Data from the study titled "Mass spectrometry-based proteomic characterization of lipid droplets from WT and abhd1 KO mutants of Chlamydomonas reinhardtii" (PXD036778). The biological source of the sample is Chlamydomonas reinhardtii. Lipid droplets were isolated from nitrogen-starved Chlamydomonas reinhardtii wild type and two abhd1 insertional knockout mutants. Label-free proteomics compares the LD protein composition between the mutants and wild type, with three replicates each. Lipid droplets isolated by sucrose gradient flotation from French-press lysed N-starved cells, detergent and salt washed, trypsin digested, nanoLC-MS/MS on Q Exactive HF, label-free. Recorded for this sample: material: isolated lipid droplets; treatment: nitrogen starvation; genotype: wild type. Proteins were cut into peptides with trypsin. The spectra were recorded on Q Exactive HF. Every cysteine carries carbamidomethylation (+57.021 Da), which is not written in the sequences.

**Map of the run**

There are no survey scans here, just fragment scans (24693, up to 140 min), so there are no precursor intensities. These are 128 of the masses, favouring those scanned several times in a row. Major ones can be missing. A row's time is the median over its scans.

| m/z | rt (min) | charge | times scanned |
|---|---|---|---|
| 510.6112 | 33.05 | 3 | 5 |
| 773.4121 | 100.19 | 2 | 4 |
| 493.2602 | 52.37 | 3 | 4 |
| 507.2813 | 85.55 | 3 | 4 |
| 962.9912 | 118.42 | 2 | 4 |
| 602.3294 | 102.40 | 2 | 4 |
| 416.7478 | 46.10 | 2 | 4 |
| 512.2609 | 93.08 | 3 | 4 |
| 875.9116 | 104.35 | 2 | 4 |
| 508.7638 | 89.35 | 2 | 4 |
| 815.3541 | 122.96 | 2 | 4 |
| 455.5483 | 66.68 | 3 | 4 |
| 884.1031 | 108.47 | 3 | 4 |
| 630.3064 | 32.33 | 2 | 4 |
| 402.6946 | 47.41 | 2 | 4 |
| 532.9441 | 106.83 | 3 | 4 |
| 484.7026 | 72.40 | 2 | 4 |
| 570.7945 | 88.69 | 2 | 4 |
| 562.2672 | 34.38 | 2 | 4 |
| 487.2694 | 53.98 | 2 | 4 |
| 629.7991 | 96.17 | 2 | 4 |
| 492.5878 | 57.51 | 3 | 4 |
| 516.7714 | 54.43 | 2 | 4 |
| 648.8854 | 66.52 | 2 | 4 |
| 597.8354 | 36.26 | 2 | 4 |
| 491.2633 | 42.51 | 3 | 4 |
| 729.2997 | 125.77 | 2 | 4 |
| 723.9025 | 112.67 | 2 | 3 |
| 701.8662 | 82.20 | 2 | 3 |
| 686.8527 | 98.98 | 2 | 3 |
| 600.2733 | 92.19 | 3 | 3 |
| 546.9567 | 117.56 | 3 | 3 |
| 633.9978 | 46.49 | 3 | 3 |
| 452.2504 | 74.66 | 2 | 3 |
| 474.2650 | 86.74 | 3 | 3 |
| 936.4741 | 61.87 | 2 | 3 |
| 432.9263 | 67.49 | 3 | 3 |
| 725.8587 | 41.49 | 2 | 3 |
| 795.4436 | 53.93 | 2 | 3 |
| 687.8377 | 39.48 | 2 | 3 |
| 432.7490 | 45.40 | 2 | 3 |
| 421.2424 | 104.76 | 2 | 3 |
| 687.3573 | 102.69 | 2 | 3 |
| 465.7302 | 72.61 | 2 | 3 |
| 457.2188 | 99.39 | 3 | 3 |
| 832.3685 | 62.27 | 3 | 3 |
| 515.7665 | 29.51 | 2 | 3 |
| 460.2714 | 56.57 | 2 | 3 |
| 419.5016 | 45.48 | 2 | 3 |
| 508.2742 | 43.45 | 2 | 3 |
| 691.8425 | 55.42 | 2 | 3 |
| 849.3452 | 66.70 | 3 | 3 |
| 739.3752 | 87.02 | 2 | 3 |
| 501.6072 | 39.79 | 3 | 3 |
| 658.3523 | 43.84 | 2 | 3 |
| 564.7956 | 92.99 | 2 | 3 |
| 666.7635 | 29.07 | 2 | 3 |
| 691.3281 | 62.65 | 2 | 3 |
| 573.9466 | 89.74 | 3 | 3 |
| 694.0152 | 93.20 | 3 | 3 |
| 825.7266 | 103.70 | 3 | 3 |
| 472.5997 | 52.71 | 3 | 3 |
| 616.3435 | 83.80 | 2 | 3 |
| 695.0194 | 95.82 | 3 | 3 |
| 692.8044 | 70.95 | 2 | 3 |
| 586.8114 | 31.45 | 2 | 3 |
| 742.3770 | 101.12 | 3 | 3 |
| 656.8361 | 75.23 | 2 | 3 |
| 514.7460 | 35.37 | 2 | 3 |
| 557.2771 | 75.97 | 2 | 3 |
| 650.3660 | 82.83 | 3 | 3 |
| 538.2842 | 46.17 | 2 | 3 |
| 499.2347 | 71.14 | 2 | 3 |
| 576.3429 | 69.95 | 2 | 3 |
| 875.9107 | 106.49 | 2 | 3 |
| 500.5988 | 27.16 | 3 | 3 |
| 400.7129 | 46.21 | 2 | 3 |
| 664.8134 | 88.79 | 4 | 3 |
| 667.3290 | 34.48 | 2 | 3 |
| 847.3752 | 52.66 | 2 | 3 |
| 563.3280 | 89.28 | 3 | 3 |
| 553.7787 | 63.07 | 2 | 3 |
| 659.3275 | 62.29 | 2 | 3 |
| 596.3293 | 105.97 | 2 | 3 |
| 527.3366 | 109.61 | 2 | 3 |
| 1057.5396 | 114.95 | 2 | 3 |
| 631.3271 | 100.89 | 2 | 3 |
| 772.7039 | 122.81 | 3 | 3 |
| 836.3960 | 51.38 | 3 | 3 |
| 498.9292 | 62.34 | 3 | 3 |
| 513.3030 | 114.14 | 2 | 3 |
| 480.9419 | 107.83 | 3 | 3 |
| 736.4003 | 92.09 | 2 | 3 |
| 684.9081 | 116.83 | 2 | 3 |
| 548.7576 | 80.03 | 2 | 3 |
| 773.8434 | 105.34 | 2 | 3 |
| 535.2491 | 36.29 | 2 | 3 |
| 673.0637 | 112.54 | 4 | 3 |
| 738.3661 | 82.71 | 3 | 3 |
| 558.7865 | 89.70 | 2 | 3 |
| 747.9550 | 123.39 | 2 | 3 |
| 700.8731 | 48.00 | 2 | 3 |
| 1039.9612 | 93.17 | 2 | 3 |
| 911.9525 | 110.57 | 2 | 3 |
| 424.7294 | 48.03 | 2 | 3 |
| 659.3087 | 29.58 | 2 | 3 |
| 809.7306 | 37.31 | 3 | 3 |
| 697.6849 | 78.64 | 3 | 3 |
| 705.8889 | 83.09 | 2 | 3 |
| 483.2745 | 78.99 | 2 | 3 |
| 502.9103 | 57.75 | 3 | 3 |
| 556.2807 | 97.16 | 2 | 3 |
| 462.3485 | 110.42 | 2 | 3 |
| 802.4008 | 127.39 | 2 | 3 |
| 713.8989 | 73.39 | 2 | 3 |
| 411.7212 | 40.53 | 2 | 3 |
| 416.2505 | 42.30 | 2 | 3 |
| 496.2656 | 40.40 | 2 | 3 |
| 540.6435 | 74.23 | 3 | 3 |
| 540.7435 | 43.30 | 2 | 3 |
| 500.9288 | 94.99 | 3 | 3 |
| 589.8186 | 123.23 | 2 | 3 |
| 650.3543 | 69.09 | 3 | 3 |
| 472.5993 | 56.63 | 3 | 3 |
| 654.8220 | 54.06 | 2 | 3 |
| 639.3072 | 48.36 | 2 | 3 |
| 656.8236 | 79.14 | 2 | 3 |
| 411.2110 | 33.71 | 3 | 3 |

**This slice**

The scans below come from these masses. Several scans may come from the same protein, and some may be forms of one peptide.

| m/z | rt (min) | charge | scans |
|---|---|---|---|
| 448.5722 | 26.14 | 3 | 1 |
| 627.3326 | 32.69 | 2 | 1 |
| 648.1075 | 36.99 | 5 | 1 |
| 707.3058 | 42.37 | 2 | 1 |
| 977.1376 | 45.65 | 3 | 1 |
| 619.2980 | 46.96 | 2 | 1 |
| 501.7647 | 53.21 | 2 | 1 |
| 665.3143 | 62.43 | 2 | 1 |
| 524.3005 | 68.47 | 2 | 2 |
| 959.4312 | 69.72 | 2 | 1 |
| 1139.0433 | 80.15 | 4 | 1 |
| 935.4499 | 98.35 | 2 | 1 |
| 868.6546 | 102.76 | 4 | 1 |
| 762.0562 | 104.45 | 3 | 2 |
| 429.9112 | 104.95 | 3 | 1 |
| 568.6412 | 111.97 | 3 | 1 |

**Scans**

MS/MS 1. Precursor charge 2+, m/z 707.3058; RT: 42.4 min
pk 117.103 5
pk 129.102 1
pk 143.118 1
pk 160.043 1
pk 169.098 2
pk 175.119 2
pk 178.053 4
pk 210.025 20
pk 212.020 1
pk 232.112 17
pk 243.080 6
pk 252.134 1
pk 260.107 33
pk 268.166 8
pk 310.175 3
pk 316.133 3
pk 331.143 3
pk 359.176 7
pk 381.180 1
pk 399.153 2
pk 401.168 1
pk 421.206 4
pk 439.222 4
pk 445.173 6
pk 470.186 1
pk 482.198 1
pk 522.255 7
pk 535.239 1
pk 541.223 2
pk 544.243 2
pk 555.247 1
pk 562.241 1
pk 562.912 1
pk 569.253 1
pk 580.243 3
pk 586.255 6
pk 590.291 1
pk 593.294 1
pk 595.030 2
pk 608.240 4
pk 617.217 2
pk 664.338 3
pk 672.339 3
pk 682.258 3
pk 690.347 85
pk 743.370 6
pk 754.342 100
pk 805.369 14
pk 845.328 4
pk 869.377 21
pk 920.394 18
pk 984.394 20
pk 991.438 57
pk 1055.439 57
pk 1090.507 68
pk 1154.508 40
Interpreted peaks:
* 310.175 = y2+
* 439.222 = y3+
* 586.255 = y4+
* 754.342 = y6+
* 869.377 = y7+
* 984.394 = y8+
* 1055.439 = y9+
* 1154.508 = y10+
* 260.107 = b2+
* 359.176 = b3+
* 129.102 = y1-H2O+
* 421.206 = y3-H2O+
* 522.255 = y4-CH4SO+
* 593.294 = y5-CH4SO+
* 690.347 = y6-CH4SO+
* 805.369 = y7-CH4SO+
* 991.438 = y9-CH4SO+
* 1090.507 = y10-CH4SO+
* 569.253 = y10-NH3++
* 232.112 = a2+
* 169.098 = internal PA
* 316.133 = internal PAM[+15.9949]
* 331.143 = internal CVA
* 399.153 = internal ADDP
* 401.168 = internal VADD
* 445.173 = internal PAM[+15.9949]E
* 608.240 = internal PAM[+15.9949]EY
Peptide call: VCVADDPAM[+15.9949]EYK
Estimated probability: 99%

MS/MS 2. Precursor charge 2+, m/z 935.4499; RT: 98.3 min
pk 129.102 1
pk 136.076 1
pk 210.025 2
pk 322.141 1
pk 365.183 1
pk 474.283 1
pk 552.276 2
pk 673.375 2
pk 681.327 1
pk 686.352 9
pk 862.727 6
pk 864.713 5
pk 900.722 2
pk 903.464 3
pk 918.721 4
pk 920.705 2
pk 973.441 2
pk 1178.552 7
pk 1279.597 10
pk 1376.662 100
Interpreted peaks:
* 474.283 = y3+
* 673.375 = y5+
* 903.464 = y7+
* 1178.552 = y10+
* 1279.597 = y11+
* 1376.662 = y12+
* 552.276 = y9-H2O++
* 136.076 = Y immonium
Peptide call: ATGYTPTGSMTEAQWLR
Estimated probability: 90%

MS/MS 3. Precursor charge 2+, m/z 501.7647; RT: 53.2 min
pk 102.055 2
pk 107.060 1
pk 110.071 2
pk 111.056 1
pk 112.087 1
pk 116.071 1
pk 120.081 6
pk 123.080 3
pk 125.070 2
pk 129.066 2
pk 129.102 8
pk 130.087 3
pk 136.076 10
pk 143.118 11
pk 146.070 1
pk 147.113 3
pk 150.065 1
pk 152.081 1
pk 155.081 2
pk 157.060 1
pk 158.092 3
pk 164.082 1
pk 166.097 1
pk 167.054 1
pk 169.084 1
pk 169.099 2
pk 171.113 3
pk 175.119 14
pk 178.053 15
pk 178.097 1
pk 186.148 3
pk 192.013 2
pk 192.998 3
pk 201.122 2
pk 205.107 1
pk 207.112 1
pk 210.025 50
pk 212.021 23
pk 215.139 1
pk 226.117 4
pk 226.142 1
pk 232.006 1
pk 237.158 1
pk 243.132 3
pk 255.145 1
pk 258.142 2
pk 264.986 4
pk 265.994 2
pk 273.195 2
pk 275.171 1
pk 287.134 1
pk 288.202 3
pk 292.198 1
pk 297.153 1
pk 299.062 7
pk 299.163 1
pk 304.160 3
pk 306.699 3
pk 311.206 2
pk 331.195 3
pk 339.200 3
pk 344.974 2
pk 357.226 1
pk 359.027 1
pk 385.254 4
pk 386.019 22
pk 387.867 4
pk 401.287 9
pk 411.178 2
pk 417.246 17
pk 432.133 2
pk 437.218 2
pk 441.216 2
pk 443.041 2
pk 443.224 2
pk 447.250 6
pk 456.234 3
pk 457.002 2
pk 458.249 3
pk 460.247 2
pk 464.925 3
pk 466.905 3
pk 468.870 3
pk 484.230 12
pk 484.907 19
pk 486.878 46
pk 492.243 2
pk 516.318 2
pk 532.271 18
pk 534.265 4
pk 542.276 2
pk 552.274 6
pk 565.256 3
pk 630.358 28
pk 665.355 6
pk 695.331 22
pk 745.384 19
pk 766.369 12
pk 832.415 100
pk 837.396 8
Interpreted peaks:
* 175.119 = y1+
* 288.202 = y2+
* 401.287 = y3+
* 516.318 = y4+
* 630.358 = y5+
* 745.384 = y6+
* 832.415 = y7+
* 171.113 = b2+
* 258.142 = b3+
* 158.092 = y1-NH3+
* 143.118 = a2+
* 112.087 = R-NH3 immonium
Peptide call: GLSDNDLIR
Estimated probability: 99%

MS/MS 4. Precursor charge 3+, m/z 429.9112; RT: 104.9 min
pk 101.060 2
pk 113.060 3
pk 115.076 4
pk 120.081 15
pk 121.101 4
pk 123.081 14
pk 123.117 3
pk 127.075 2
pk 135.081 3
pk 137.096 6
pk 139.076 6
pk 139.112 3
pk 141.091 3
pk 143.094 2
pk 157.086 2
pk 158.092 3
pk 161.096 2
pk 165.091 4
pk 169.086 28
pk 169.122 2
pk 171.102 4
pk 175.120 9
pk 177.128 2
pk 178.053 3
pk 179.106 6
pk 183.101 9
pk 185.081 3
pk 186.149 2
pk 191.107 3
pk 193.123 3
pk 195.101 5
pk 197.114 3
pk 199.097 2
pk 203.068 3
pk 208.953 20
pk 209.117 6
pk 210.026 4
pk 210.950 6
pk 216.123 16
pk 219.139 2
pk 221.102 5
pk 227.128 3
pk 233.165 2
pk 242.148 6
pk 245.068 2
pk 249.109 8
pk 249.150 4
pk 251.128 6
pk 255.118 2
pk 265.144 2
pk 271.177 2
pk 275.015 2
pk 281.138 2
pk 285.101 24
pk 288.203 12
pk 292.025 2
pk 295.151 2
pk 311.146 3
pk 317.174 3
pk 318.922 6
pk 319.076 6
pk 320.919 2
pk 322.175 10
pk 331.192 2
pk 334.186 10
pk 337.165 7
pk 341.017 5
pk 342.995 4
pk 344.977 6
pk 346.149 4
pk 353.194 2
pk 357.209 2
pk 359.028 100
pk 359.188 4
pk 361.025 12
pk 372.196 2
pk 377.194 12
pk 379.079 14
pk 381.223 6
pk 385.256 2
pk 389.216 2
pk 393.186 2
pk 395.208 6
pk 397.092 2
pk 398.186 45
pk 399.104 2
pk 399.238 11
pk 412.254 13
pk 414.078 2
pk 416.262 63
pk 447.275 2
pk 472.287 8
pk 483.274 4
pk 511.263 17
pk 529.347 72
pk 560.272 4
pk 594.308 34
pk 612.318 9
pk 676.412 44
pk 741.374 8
Interpreted peaks:
* 175.120 = y1+
* 288.203 = y2+
* 416.262 = y3+
* 529.347 = y4+
* 676.412 = y5+
* 285.101 = b2+
* 398.186 = b3+
* 612.318 = b5+
* 158.092 = y1-NH3+
* 271.177 = y2-NH3+
* 399.238 = y3-NH3+
* 221.102 = b2-CH4SO+
* 334.186 = b3-CH4SO+
* 447.275 = b4-CH4SO+
* 594.308 = b5-H2O+
* 741.374 = b6-H2O+
* 389.216 = internal FLQ
* 120.081 = F immonium
Peptide call: M[+15.9949]HLITFLQLR
Estimated probability: 99%

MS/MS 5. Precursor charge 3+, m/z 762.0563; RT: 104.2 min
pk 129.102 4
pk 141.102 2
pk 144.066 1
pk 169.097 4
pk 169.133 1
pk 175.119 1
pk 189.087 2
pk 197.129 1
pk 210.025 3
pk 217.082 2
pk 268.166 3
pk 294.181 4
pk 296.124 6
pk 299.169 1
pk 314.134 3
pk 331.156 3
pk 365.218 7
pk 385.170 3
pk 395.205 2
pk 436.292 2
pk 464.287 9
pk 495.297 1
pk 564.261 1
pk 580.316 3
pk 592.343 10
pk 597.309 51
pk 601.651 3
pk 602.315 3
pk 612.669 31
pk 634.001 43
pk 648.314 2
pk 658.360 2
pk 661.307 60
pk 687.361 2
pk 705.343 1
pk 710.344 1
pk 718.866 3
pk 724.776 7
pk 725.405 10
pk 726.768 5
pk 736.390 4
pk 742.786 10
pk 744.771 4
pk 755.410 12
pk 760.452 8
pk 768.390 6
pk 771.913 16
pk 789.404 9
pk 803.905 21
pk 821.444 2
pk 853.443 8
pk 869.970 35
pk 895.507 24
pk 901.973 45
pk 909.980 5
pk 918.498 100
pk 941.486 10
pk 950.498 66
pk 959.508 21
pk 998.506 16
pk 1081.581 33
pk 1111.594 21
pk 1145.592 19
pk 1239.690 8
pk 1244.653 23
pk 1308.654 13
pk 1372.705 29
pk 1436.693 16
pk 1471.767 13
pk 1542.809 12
Interpreted peaks:
* 175.119 = y1+
* 564.261 = y5+
* 661.307 = y6+
* 331.156 = y6++
* 789.404 = y7+
* 395.205 = y7++
* 959.508 = y9+
* 1145.592 = y10+
* 1308.654 = y11+
* 1436.693 = y12+
* 718.866 = y12++
* 768.390 = y13++
* 803.905 = y14++
* 853.443 = y15++
* 901.973 = y16++
* 950.498 = y17++
* 217.082 = b2+
* 314.134 = b3+
* 385.170 = b4+
* 597.309 = y6-CH4SO+
* 725.405 = y7-CH4SO+
* 895.507 = y9-CH4SO+
* 1244.653 = y11-CH4SO+
* 1372.705 = y12-CH4SO+
* 710.344 = y12-NH3++
* 736.390 = y13-CH4SO++
* 1542.809 = y14-CH4SO+
* 771.913 = y14-CH4SO++
* 821.444 = y15-CH4SO++
* 869.970 = y16-CH4SO++
* 918.498 = y17-CH4SO++
* 296.124 = b3-H2O+
* 189.087 = a2+
* 268.166 = internal PVA
* 294.181 = internal PPV
* 299.169 = internal AVQ
* 365.218 = internal APPV
* 464.287 = internal PPVAV
* 592.343 = internal PPVAVQ
* 658.360 = internal PVAVQY
Peptide call: DTPAPPVAVQYWGLKPGANM[+15.9949]R
Estimated probability: 99%

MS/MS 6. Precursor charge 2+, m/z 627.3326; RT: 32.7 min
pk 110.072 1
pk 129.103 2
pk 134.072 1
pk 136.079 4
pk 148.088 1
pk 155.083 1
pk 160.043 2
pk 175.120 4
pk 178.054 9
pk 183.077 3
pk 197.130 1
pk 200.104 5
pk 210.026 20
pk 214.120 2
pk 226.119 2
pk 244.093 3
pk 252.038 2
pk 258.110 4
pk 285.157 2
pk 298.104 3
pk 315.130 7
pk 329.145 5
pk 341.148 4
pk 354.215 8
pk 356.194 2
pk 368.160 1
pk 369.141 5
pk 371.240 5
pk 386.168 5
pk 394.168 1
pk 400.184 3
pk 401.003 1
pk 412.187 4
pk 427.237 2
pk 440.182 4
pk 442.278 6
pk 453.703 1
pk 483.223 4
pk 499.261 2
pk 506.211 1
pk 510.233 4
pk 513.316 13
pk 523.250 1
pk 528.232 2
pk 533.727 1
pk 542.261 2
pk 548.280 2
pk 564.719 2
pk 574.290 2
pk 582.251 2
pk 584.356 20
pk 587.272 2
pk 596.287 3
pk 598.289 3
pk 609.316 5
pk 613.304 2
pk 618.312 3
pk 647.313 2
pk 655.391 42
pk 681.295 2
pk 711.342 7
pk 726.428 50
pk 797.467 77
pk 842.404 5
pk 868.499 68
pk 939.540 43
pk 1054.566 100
Interpreted peaks:
* 175.120 = y1+
* 371.240 = y3+
* 442.278 = y4+
* 513.316 = y5+
* 584.356 = y6+
* 655.391 = y7+
* 726.428 = y8+
* 797.467 = y9+
* 868.499 = y10+
* 939.540 = y11+
* 1054.566 = y12+
* 200.104 = b2+
* 315.130 = b3+
* 386.168 = b4+
* 354.215 = y3-NH3+
* 183.077 = b2-NH3+
* 298.104 = b3-NH3+
* 368.160 = b4-H2O+
* 369.141 = b4-NH3+
* 440.182 = b5-NH3+
* 510.233 = b6-H2O+
* 582.251 = b7-NH3+
* 197.130 = internal PV
* 214.120 = internal AAA
* 244.093 = internal QD
* 258.110 = internal DAA
* 285.157 = internal AAAA
* 329.145 = internal DAAA
Peptide call: AQDAAAAAAAAPVR
Estimated probability: 99%

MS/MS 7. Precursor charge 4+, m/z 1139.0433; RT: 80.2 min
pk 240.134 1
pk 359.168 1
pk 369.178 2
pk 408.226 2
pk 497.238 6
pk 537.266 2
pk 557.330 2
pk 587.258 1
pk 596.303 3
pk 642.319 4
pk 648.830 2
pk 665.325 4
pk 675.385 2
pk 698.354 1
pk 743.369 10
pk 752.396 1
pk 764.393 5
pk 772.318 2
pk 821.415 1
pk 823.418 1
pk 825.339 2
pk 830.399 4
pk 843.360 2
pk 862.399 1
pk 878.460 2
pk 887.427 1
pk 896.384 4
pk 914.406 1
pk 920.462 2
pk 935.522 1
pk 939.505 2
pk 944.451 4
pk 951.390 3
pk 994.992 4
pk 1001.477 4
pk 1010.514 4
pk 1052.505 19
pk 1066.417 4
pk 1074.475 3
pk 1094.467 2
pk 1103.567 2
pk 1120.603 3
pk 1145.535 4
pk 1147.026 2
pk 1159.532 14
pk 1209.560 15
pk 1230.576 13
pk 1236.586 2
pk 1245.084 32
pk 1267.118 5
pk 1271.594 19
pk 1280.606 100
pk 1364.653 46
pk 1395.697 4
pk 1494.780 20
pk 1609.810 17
Interpreted peaks: none made
Peptide call: unknown

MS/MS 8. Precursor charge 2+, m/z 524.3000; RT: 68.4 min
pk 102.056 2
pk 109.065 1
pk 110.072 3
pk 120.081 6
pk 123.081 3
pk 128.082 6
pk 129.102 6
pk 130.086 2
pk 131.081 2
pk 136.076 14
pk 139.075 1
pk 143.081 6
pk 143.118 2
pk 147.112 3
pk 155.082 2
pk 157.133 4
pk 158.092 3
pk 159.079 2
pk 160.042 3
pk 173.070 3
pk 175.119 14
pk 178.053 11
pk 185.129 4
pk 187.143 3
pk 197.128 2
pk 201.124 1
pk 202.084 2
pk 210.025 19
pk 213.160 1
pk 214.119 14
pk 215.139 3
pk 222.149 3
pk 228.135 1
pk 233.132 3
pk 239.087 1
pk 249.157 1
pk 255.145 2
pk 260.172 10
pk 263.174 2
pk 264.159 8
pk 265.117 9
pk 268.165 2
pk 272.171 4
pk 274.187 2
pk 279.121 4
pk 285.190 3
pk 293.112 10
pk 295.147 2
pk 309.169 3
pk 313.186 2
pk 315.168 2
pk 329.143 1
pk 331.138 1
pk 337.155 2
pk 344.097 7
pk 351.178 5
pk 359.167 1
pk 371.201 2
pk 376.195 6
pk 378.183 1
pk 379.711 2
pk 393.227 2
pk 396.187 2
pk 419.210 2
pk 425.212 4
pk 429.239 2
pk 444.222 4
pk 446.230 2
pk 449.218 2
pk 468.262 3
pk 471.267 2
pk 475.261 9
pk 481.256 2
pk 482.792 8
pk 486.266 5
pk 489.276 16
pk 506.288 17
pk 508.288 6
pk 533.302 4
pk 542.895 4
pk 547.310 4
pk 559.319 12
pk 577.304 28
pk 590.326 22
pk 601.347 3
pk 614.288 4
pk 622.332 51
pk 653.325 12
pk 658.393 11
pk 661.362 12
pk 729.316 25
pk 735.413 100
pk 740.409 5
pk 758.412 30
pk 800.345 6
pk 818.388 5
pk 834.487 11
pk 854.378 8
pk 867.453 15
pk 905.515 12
Interpreted peaks:
* 175.119 = y1+
* 274.187 = y2+
* 475.261 = y4+
* 622.332 = y5+
* 735.413 = y6+
* 834.487 = y7+
* 905.515 = y8+
* 143.081 = b2+
* 214.119 = b3+
* 313.186 = b4+
* 158.092 = y1-NH3+
* 371.201 = y3-NH3+
* 285.190 = a4+
* 120.081 = F immonium
Peptide call: AAAVLFSNVR
Estimated probability: 99%

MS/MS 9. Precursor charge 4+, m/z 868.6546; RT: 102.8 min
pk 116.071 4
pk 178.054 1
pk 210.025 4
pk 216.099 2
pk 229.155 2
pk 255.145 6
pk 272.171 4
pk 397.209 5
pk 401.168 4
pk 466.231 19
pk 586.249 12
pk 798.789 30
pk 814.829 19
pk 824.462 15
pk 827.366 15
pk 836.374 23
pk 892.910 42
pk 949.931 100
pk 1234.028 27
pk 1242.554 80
Interpreted peaks:
* 116.071 = y1+
* 229.155 = y2+
* 836.374 = b15++
* 892.910 = b16++
* 949.931 = b17++
* 1242.554 = b23++
* 827.366 = b15-H2O++
* 1234.028 = b23-NH3++
* 216.099 = internal SQ
* 401.168 = internal PSTD
* 586.249 = internal PSTDAN
Peptide call: ADEACHAHVNHTLSQLNPSTDANPFATGASQLP
Estimated probability: 60%

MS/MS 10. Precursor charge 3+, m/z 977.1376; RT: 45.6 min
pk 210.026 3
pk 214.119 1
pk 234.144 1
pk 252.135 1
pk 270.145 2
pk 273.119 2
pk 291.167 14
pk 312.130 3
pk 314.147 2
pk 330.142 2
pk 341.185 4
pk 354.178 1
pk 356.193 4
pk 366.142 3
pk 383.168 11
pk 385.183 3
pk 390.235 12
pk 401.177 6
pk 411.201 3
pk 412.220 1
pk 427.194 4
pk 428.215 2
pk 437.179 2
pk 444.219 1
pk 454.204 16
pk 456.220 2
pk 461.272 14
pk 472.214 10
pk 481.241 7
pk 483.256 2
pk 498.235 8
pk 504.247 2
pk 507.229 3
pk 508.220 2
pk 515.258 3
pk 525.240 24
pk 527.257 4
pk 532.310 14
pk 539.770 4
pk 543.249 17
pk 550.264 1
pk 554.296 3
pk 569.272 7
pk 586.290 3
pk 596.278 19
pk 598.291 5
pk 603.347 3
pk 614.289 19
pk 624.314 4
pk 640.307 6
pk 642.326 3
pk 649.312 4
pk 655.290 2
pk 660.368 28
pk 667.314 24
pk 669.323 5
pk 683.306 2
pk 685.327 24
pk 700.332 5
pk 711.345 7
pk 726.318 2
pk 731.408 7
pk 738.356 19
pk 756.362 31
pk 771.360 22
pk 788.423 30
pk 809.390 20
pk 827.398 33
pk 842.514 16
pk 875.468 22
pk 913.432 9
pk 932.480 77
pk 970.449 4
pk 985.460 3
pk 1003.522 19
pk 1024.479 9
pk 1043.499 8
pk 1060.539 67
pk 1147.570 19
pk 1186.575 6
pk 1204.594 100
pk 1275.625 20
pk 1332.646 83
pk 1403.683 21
Interpreted peaks:
* 234.144 = y2+
* 291.167 = y3+
* 390.235 = y4+
* 461.272 = y5+
* 532.310 = y6+
* 603.347 = y7+
* 660.368 = y8+
* 731.408 = y9+
* 788.423 = y10+
* 875.468 = y11+
* 932.480 = y12+
* 1003.522 = y13+
* 1060.539 = y14+
* 1147.570 = y15+
* 1204.594 = y16+
* 1275.625 = y17+
* 1332.646 = y18+
* 1403.683 = y19+
* 273.119 = b4+
* 330.142 = b5+
* 401.177 = b6+
* 472.214 = b7+
* 543.249 = b8+
* 614.289 = b9+
* 685.327 = b10+
* 756.362 = b11+
* 827.398 = b12+
* 1043.499 = y14-NH3+
* 1186.575 = y16-H2O+
* 312.130 = b5-H2O+
* 383.168 = b6-H2O+
* 454.204 = b7-H2O+
* 525.240 = b8-H2O+
* 596.278 = b9-H2O+
* 667.314 = b10-H2O+
* 738.356 = b11-H2O+
* 809.390 = b12-H2O+
* 444.219 = a7+
* 515.258 = a8+
* 586.290 = a9+
* 214.119 = internal AAA
* 252.135 = internal APT-H2O
* 270.145 = internal APT
* 314.147 = internal NAGA
* 341.185 = internal AAPT
* 428.215 = internal PTAAS
Peptide call: SAGGGAAAAAAAPTAASASNAGAGSGAGSGAGAAAVGSK
Estimated probability: 99%

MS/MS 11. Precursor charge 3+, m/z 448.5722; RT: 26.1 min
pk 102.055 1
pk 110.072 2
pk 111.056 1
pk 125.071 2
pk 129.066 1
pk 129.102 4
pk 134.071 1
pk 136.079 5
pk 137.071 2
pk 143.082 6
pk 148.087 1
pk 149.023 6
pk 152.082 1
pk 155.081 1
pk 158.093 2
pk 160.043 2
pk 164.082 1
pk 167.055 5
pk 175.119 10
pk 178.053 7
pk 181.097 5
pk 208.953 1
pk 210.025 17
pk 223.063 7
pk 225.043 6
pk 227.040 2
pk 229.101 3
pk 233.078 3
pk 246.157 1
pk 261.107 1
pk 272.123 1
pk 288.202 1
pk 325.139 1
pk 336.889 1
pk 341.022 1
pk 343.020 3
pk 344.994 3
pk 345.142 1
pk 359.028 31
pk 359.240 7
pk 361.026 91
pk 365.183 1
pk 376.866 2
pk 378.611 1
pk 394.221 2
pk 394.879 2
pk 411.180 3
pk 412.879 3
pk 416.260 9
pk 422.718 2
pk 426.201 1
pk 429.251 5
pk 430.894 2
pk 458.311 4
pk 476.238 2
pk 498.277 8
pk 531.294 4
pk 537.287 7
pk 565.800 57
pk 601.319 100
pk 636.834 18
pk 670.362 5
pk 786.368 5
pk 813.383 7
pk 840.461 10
Interpreted peaks:
* 175.119 = y1+
* 288.202 = y2+
* 416.260 = y3+
* 531.294 = y4+
* 429.251 = y7++
* 537.287 = y9++
* 565.800 = y10++
* 601.319 = y11++
* 636.834 = y12++
* 143.082 = b2+
* 158.093 = y1-NH3+
* 670.362 = y5-NH3+
* 840.461 = y7-NH3+
* 125.071 = b2-H2O+
* 129.066 = internal AG
* 345.142 = internal AGSE
* 102.055 = E immonium
Peptide call: AAAGSEAVRDQIR
Estimated probability: 99%

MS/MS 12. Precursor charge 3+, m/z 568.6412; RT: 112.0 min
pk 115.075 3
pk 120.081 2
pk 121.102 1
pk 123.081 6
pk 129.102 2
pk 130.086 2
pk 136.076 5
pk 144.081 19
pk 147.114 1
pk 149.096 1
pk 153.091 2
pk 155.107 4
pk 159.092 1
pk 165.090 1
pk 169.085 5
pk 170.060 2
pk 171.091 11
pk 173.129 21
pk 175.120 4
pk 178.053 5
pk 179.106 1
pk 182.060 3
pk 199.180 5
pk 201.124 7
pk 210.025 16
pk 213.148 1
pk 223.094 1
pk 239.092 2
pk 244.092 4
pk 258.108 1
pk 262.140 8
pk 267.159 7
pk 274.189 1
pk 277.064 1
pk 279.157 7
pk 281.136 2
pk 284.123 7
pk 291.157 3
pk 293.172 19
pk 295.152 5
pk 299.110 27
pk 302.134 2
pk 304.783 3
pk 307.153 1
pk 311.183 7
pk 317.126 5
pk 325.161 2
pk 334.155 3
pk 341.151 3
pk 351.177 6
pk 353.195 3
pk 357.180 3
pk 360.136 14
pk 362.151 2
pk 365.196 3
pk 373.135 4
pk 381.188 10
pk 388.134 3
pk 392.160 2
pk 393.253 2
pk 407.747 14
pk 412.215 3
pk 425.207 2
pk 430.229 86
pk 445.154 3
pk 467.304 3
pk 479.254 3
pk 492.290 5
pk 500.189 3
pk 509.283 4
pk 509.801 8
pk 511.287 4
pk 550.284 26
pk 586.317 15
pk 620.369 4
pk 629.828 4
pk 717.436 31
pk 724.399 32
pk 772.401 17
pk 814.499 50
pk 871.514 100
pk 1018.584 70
Interpreted peaks:
* 175.120 = y1+
* 274.189 = y2+
* 492.290 = y4+
* 717.436 = y6+
* 814.499 = y7+
* 407.747 = y7++
* 871.514 = y8+
* 1018.584 = y9+
* 509.801 = y9++
* 201.124 = b2+
* 629.828 = y11-NH3++
* 173.129 = a2+
* 244.092 = internal DQ
* 258.108 = internal QE
* 357.180 = internal LDQ
* 373.135 = internal DQE
* 120.081 = F immonium
Peptide call: SLLDQEFGPPKFAVR
Estimated probability: 99%

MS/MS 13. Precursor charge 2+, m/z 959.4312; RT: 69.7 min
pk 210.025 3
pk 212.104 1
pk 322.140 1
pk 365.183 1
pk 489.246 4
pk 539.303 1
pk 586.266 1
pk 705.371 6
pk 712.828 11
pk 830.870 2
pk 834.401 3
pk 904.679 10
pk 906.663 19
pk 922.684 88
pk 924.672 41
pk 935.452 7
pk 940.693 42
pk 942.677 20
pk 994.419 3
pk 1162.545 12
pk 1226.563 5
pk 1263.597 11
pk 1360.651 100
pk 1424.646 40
Interpreted peaks:
* 705.371 = y5+
* 834.401 = y6+
* 935.452 = y7+
* 1226.563 = y10+
* 1424.646 = y12+
* 712.828 = y12++
* 489.246 = y3-NH3+
* 1162.545 = y10-CH4SO+
* 1263.597 = y11-CH4SO+
* 1360.651 = y12-CH4SO+
* 212.104 = b3-H2O+
Peptide call: ATGYTPTGSM[+15.9949]TEAQW[+31.9898]LR
Estimated probability: 40%

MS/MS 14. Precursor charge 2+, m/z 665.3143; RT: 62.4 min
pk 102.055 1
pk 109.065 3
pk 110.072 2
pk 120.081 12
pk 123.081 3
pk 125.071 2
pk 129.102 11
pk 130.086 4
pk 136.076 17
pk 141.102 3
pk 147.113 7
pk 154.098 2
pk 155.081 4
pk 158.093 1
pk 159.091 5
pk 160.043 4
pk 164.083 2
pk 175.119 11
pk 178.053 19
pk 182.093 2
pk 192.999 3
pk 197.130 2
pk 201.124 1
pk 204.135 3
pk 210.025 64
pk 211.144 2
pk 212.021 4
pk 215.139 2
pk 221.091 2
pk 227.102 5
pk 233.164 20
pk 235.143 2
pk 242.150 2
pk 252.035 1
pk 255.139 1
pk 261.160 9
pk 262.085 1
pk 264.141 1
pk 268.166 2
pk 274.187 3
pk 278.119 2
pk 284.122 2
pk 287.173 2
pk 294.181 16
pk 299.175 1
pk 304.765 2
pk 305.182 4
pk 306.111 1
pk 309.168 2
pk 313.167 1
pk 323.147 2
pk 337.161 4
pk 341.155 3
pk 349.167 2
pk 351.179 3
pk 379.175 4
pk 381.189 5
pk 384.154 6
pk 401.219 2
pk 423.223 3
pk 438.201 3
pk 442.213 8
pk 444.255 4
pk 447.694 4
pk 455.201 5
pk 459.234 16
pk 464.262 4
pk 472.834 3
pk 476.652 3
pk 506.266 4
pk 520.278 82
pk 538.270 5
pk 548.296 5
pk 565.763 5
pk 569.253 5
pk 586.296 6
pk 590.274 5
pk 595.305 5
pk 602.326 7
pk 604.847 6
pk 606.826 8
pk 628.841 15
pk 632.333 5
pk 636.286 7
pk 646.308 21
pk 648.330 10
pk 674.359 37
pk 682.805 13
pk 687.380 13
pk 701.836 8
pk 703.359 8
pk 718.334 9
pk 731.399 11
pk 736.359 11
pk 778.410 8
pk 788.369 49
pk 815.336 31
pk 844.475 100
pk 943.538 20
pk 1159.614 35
Interpreted peaks:
* 147.113 = y1+
* 294.181 = y2+
* 423.223 = y3+
* 520.278 = y4+
* 261.160 = b2+
* 129.102 = y1-H2O+
* 130.086 = y1-NH3+
* 718.334 = y6-H2O+
* 233.164 = a2+
* 102.055 = E immonium
* 120.081 = F immonium
Peptide call: FLANM[+15.9949]TDPEFK selected as M+1
Estimated probability: 99%

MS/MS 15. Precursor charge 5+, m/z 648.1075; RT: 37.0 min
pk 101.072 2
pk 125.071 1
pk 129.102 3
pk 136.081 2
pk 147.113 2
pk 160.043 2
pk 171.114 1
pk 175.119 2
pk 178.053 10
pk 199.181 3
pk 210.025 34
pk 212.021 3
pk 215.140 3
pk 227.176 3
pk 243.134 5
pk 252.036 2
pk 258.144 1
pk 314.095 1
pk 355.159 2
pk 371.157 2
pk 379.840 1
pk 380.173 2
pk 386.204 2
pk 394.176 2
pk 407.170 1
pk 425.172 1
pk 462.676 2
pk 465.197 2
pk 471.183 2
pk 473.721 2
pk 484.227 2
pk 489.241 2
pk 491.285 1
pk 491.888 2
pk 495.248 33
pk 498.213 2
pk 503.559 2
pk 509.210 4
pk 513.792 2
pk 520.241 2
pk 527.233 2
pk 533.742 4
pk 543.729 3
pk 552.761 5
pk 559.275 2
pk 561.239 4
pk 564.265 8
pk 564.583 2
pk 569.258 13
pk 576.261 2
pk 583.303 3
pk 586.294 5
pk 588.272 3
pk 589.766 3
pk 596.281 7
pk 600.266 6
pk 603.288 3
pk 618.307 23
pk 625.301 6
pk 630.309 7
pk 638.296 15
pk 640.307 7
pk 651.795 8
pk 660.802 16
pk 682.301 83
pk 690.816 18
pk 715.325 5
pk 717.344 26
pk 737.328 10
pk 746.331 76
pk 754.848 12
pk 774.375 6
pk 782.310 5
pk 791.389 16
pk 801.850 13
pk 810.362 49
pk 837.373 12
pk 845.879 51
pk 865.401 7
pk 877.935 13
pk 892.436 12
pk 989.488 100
Interpreted peaks:
* 147.113 = y1+
* 791.389 = y7+
* 892.436 = y8+
* 989.488 = y9+
* 495.248 = y9++
* 552.761 = y10++
* 596.281 = y11++
* 660.802 = y12++
* 717.344 = y13++
* 509.210 = b5+
* 782.310 = b8+
* 533.742 = b10++
* 569.258 = b11++
* 379.840 = b11+++
* 682.301 = b13++
* 746.331 = b14++
* 810.362 = b15++
* 845.879 = b16++
* 129.102 = y1-H2O+
* 258.144 = y2-NH3+
* 386.204 = y3-H2O+
* 651.795 = y12-H2O++
* 737.328 = b14-H2O++
* 801.850 = b15-NH3++
* 837.373 = b16-NH3++
* 199.181 = internal LL-CO
* 215.140 = internal LE-CO
* 227.176 = internal LL
* 243.134 = internal LE
* 355.159 = internal PEQ
* 371.157 = internal DPTG
* 101.072 = Q immonium
Peptide call: GQGHETGDQRAPEQQALLESDPTGDSKEQK
Estimated probability: 99%

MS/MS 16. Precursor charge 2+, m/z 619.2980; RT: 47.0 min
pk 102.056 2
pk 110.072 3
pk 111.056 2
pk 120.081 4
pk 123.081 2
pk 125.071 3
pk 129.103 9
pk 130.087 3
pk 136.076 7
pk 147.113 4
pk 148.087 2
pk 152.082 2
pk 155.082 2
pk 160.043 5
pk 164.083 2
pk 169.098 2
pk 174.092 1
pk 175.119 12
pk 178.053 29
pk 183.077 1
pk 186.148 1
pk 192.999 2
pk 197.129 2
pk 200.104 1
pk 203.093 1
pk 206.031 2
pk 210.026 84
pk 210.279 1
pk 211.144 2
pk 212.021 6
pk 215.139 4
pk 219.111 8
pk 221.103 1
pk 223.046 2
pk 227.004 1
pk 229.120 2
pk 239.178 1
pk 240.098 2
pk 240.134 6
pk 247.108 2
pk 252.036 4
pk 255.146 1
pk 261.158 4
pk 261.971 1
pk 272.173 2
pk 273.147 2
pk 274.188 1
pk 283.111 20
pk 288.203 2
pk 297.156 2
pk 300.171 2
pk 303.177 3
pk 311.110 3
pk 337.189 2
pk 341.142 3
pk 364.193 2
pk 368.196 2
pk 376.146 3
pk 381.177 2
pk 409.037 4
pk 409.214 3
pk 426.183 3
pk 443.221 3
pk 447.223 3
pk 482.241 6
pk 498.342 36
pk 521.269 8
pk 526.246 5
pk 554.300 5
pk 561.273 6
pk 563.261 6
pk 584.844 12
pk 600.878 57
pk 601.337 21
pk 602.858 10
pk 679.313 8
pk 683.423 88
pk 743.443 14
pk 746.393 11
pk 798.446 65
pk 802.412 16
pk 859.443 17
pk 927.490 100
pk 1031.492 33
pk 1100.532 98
Interpreted peaks:
* 175.119 = y1+
* 288.203 = y2+
* 498.342 = y4+
* 683.423 = y6+
* 798.446 = y7+
* 927.490 = y8+
* 311.110 = b2+
* 247.108 = b2-CH4SO+
* 283.111 = a2+
* 102.056 = E immonium
* 136.076 = Y immonium
Peptide call: M[+15.9949]YEDGQPLIR
Estimated probability: 99%

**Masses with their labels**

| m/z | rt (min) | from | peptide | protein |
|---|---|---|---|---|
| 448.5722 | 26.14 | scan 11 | AAAGSEAVRDQIR | CPKG1 |
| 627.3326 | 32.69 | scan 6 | AQDAAAAAAAAPVR | PPM-type phosphatase domain-containing protein (A0A2K3DTX8) |
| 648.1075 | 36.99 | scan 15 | GQGHETGDQRAPEQQALLESDPTGDSKEQK | PPM-type phosphatase domain-containing protein (A0A2K3DTX8) |
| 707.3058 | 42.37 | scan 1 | VCVADDPAM[+15.9949]EYK | PPM-type phosphatase domain-containing protein (A0A2K3DTX8) |
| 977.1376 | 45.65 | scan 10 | SAGGGAAAAAAAPTAASASNAGAGSGAGSGAGAAAVGSK | PPM-type phosphatase domain-containing protein (A0A2K3DTX8) |
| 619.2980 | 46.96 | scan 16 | M[+15.9949]YEDGQPLIR | CPKG1 |
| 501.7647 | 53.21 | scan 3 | GLSDNDLIR | CPKG1 |
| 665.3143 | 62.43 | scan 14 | FLANM[+15.9949]TDPEFK selected as M+1 | CPKG1 |
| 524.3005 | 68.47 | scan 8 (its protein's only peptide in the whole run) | AAAVLFSNVR | dolichyl-phosphate beta-glucosyltransferase (A0A2K3CSY8) (rests on one peptide) |
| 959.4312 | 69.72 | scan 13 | ATGYTPTGSM[+15.9949]TEAQW[+31.9898]LR (only a guess) | AOX1, if the peptide is right |
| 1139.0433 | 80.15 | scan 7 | unassigned | - |
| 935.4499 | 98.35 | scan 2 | ATGYTPTGSMTEAQWLR | AOX1 |
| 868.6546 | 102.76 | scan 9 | ADEACHAHVNHTLSQLNPSTDANPFATGASQLP (uncertain) | AOX1, if the peptide is right |
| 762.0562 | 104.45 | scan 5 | DTPAPPVAVQYWGLKPGANM[+15.9949]R | AOX1 |
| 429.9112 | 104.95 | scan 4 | M[+15.9949]HLITFLQLR | AOX1 |
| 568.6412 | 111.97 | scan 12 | SLLDQEFGPPKFAVR | PPM-type phosphatase domain-containing protein (A0A2K3DTX8) |

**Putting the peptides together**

- Scans 1, 6, 10, 12 and 15: 5 peptides of PPM-type phosphatase domain-containing protein (CHLRE_04g212300v5, A0A2K3DTX8). These scans cover residues 31-60, 146-160, 342-380, 428-439 and 773-786 of its 1080 residues.
- Scans 2, 4 and 5: 3 peptides of Ubiquinol oxidase (AOX1, O65000). These scans cover residues 166-182, 229-238 and 300-320 of its 360 residues. Scans 9 and 13 may belong here too.
- Scans 3, 11, 14 and 16: 4 peptides of cGMP-dependent protein kinase (CPKG1, Q695H0). These scans cover residues 94-106, 305-313, 322-331 and 554-564 of its 1027 residues.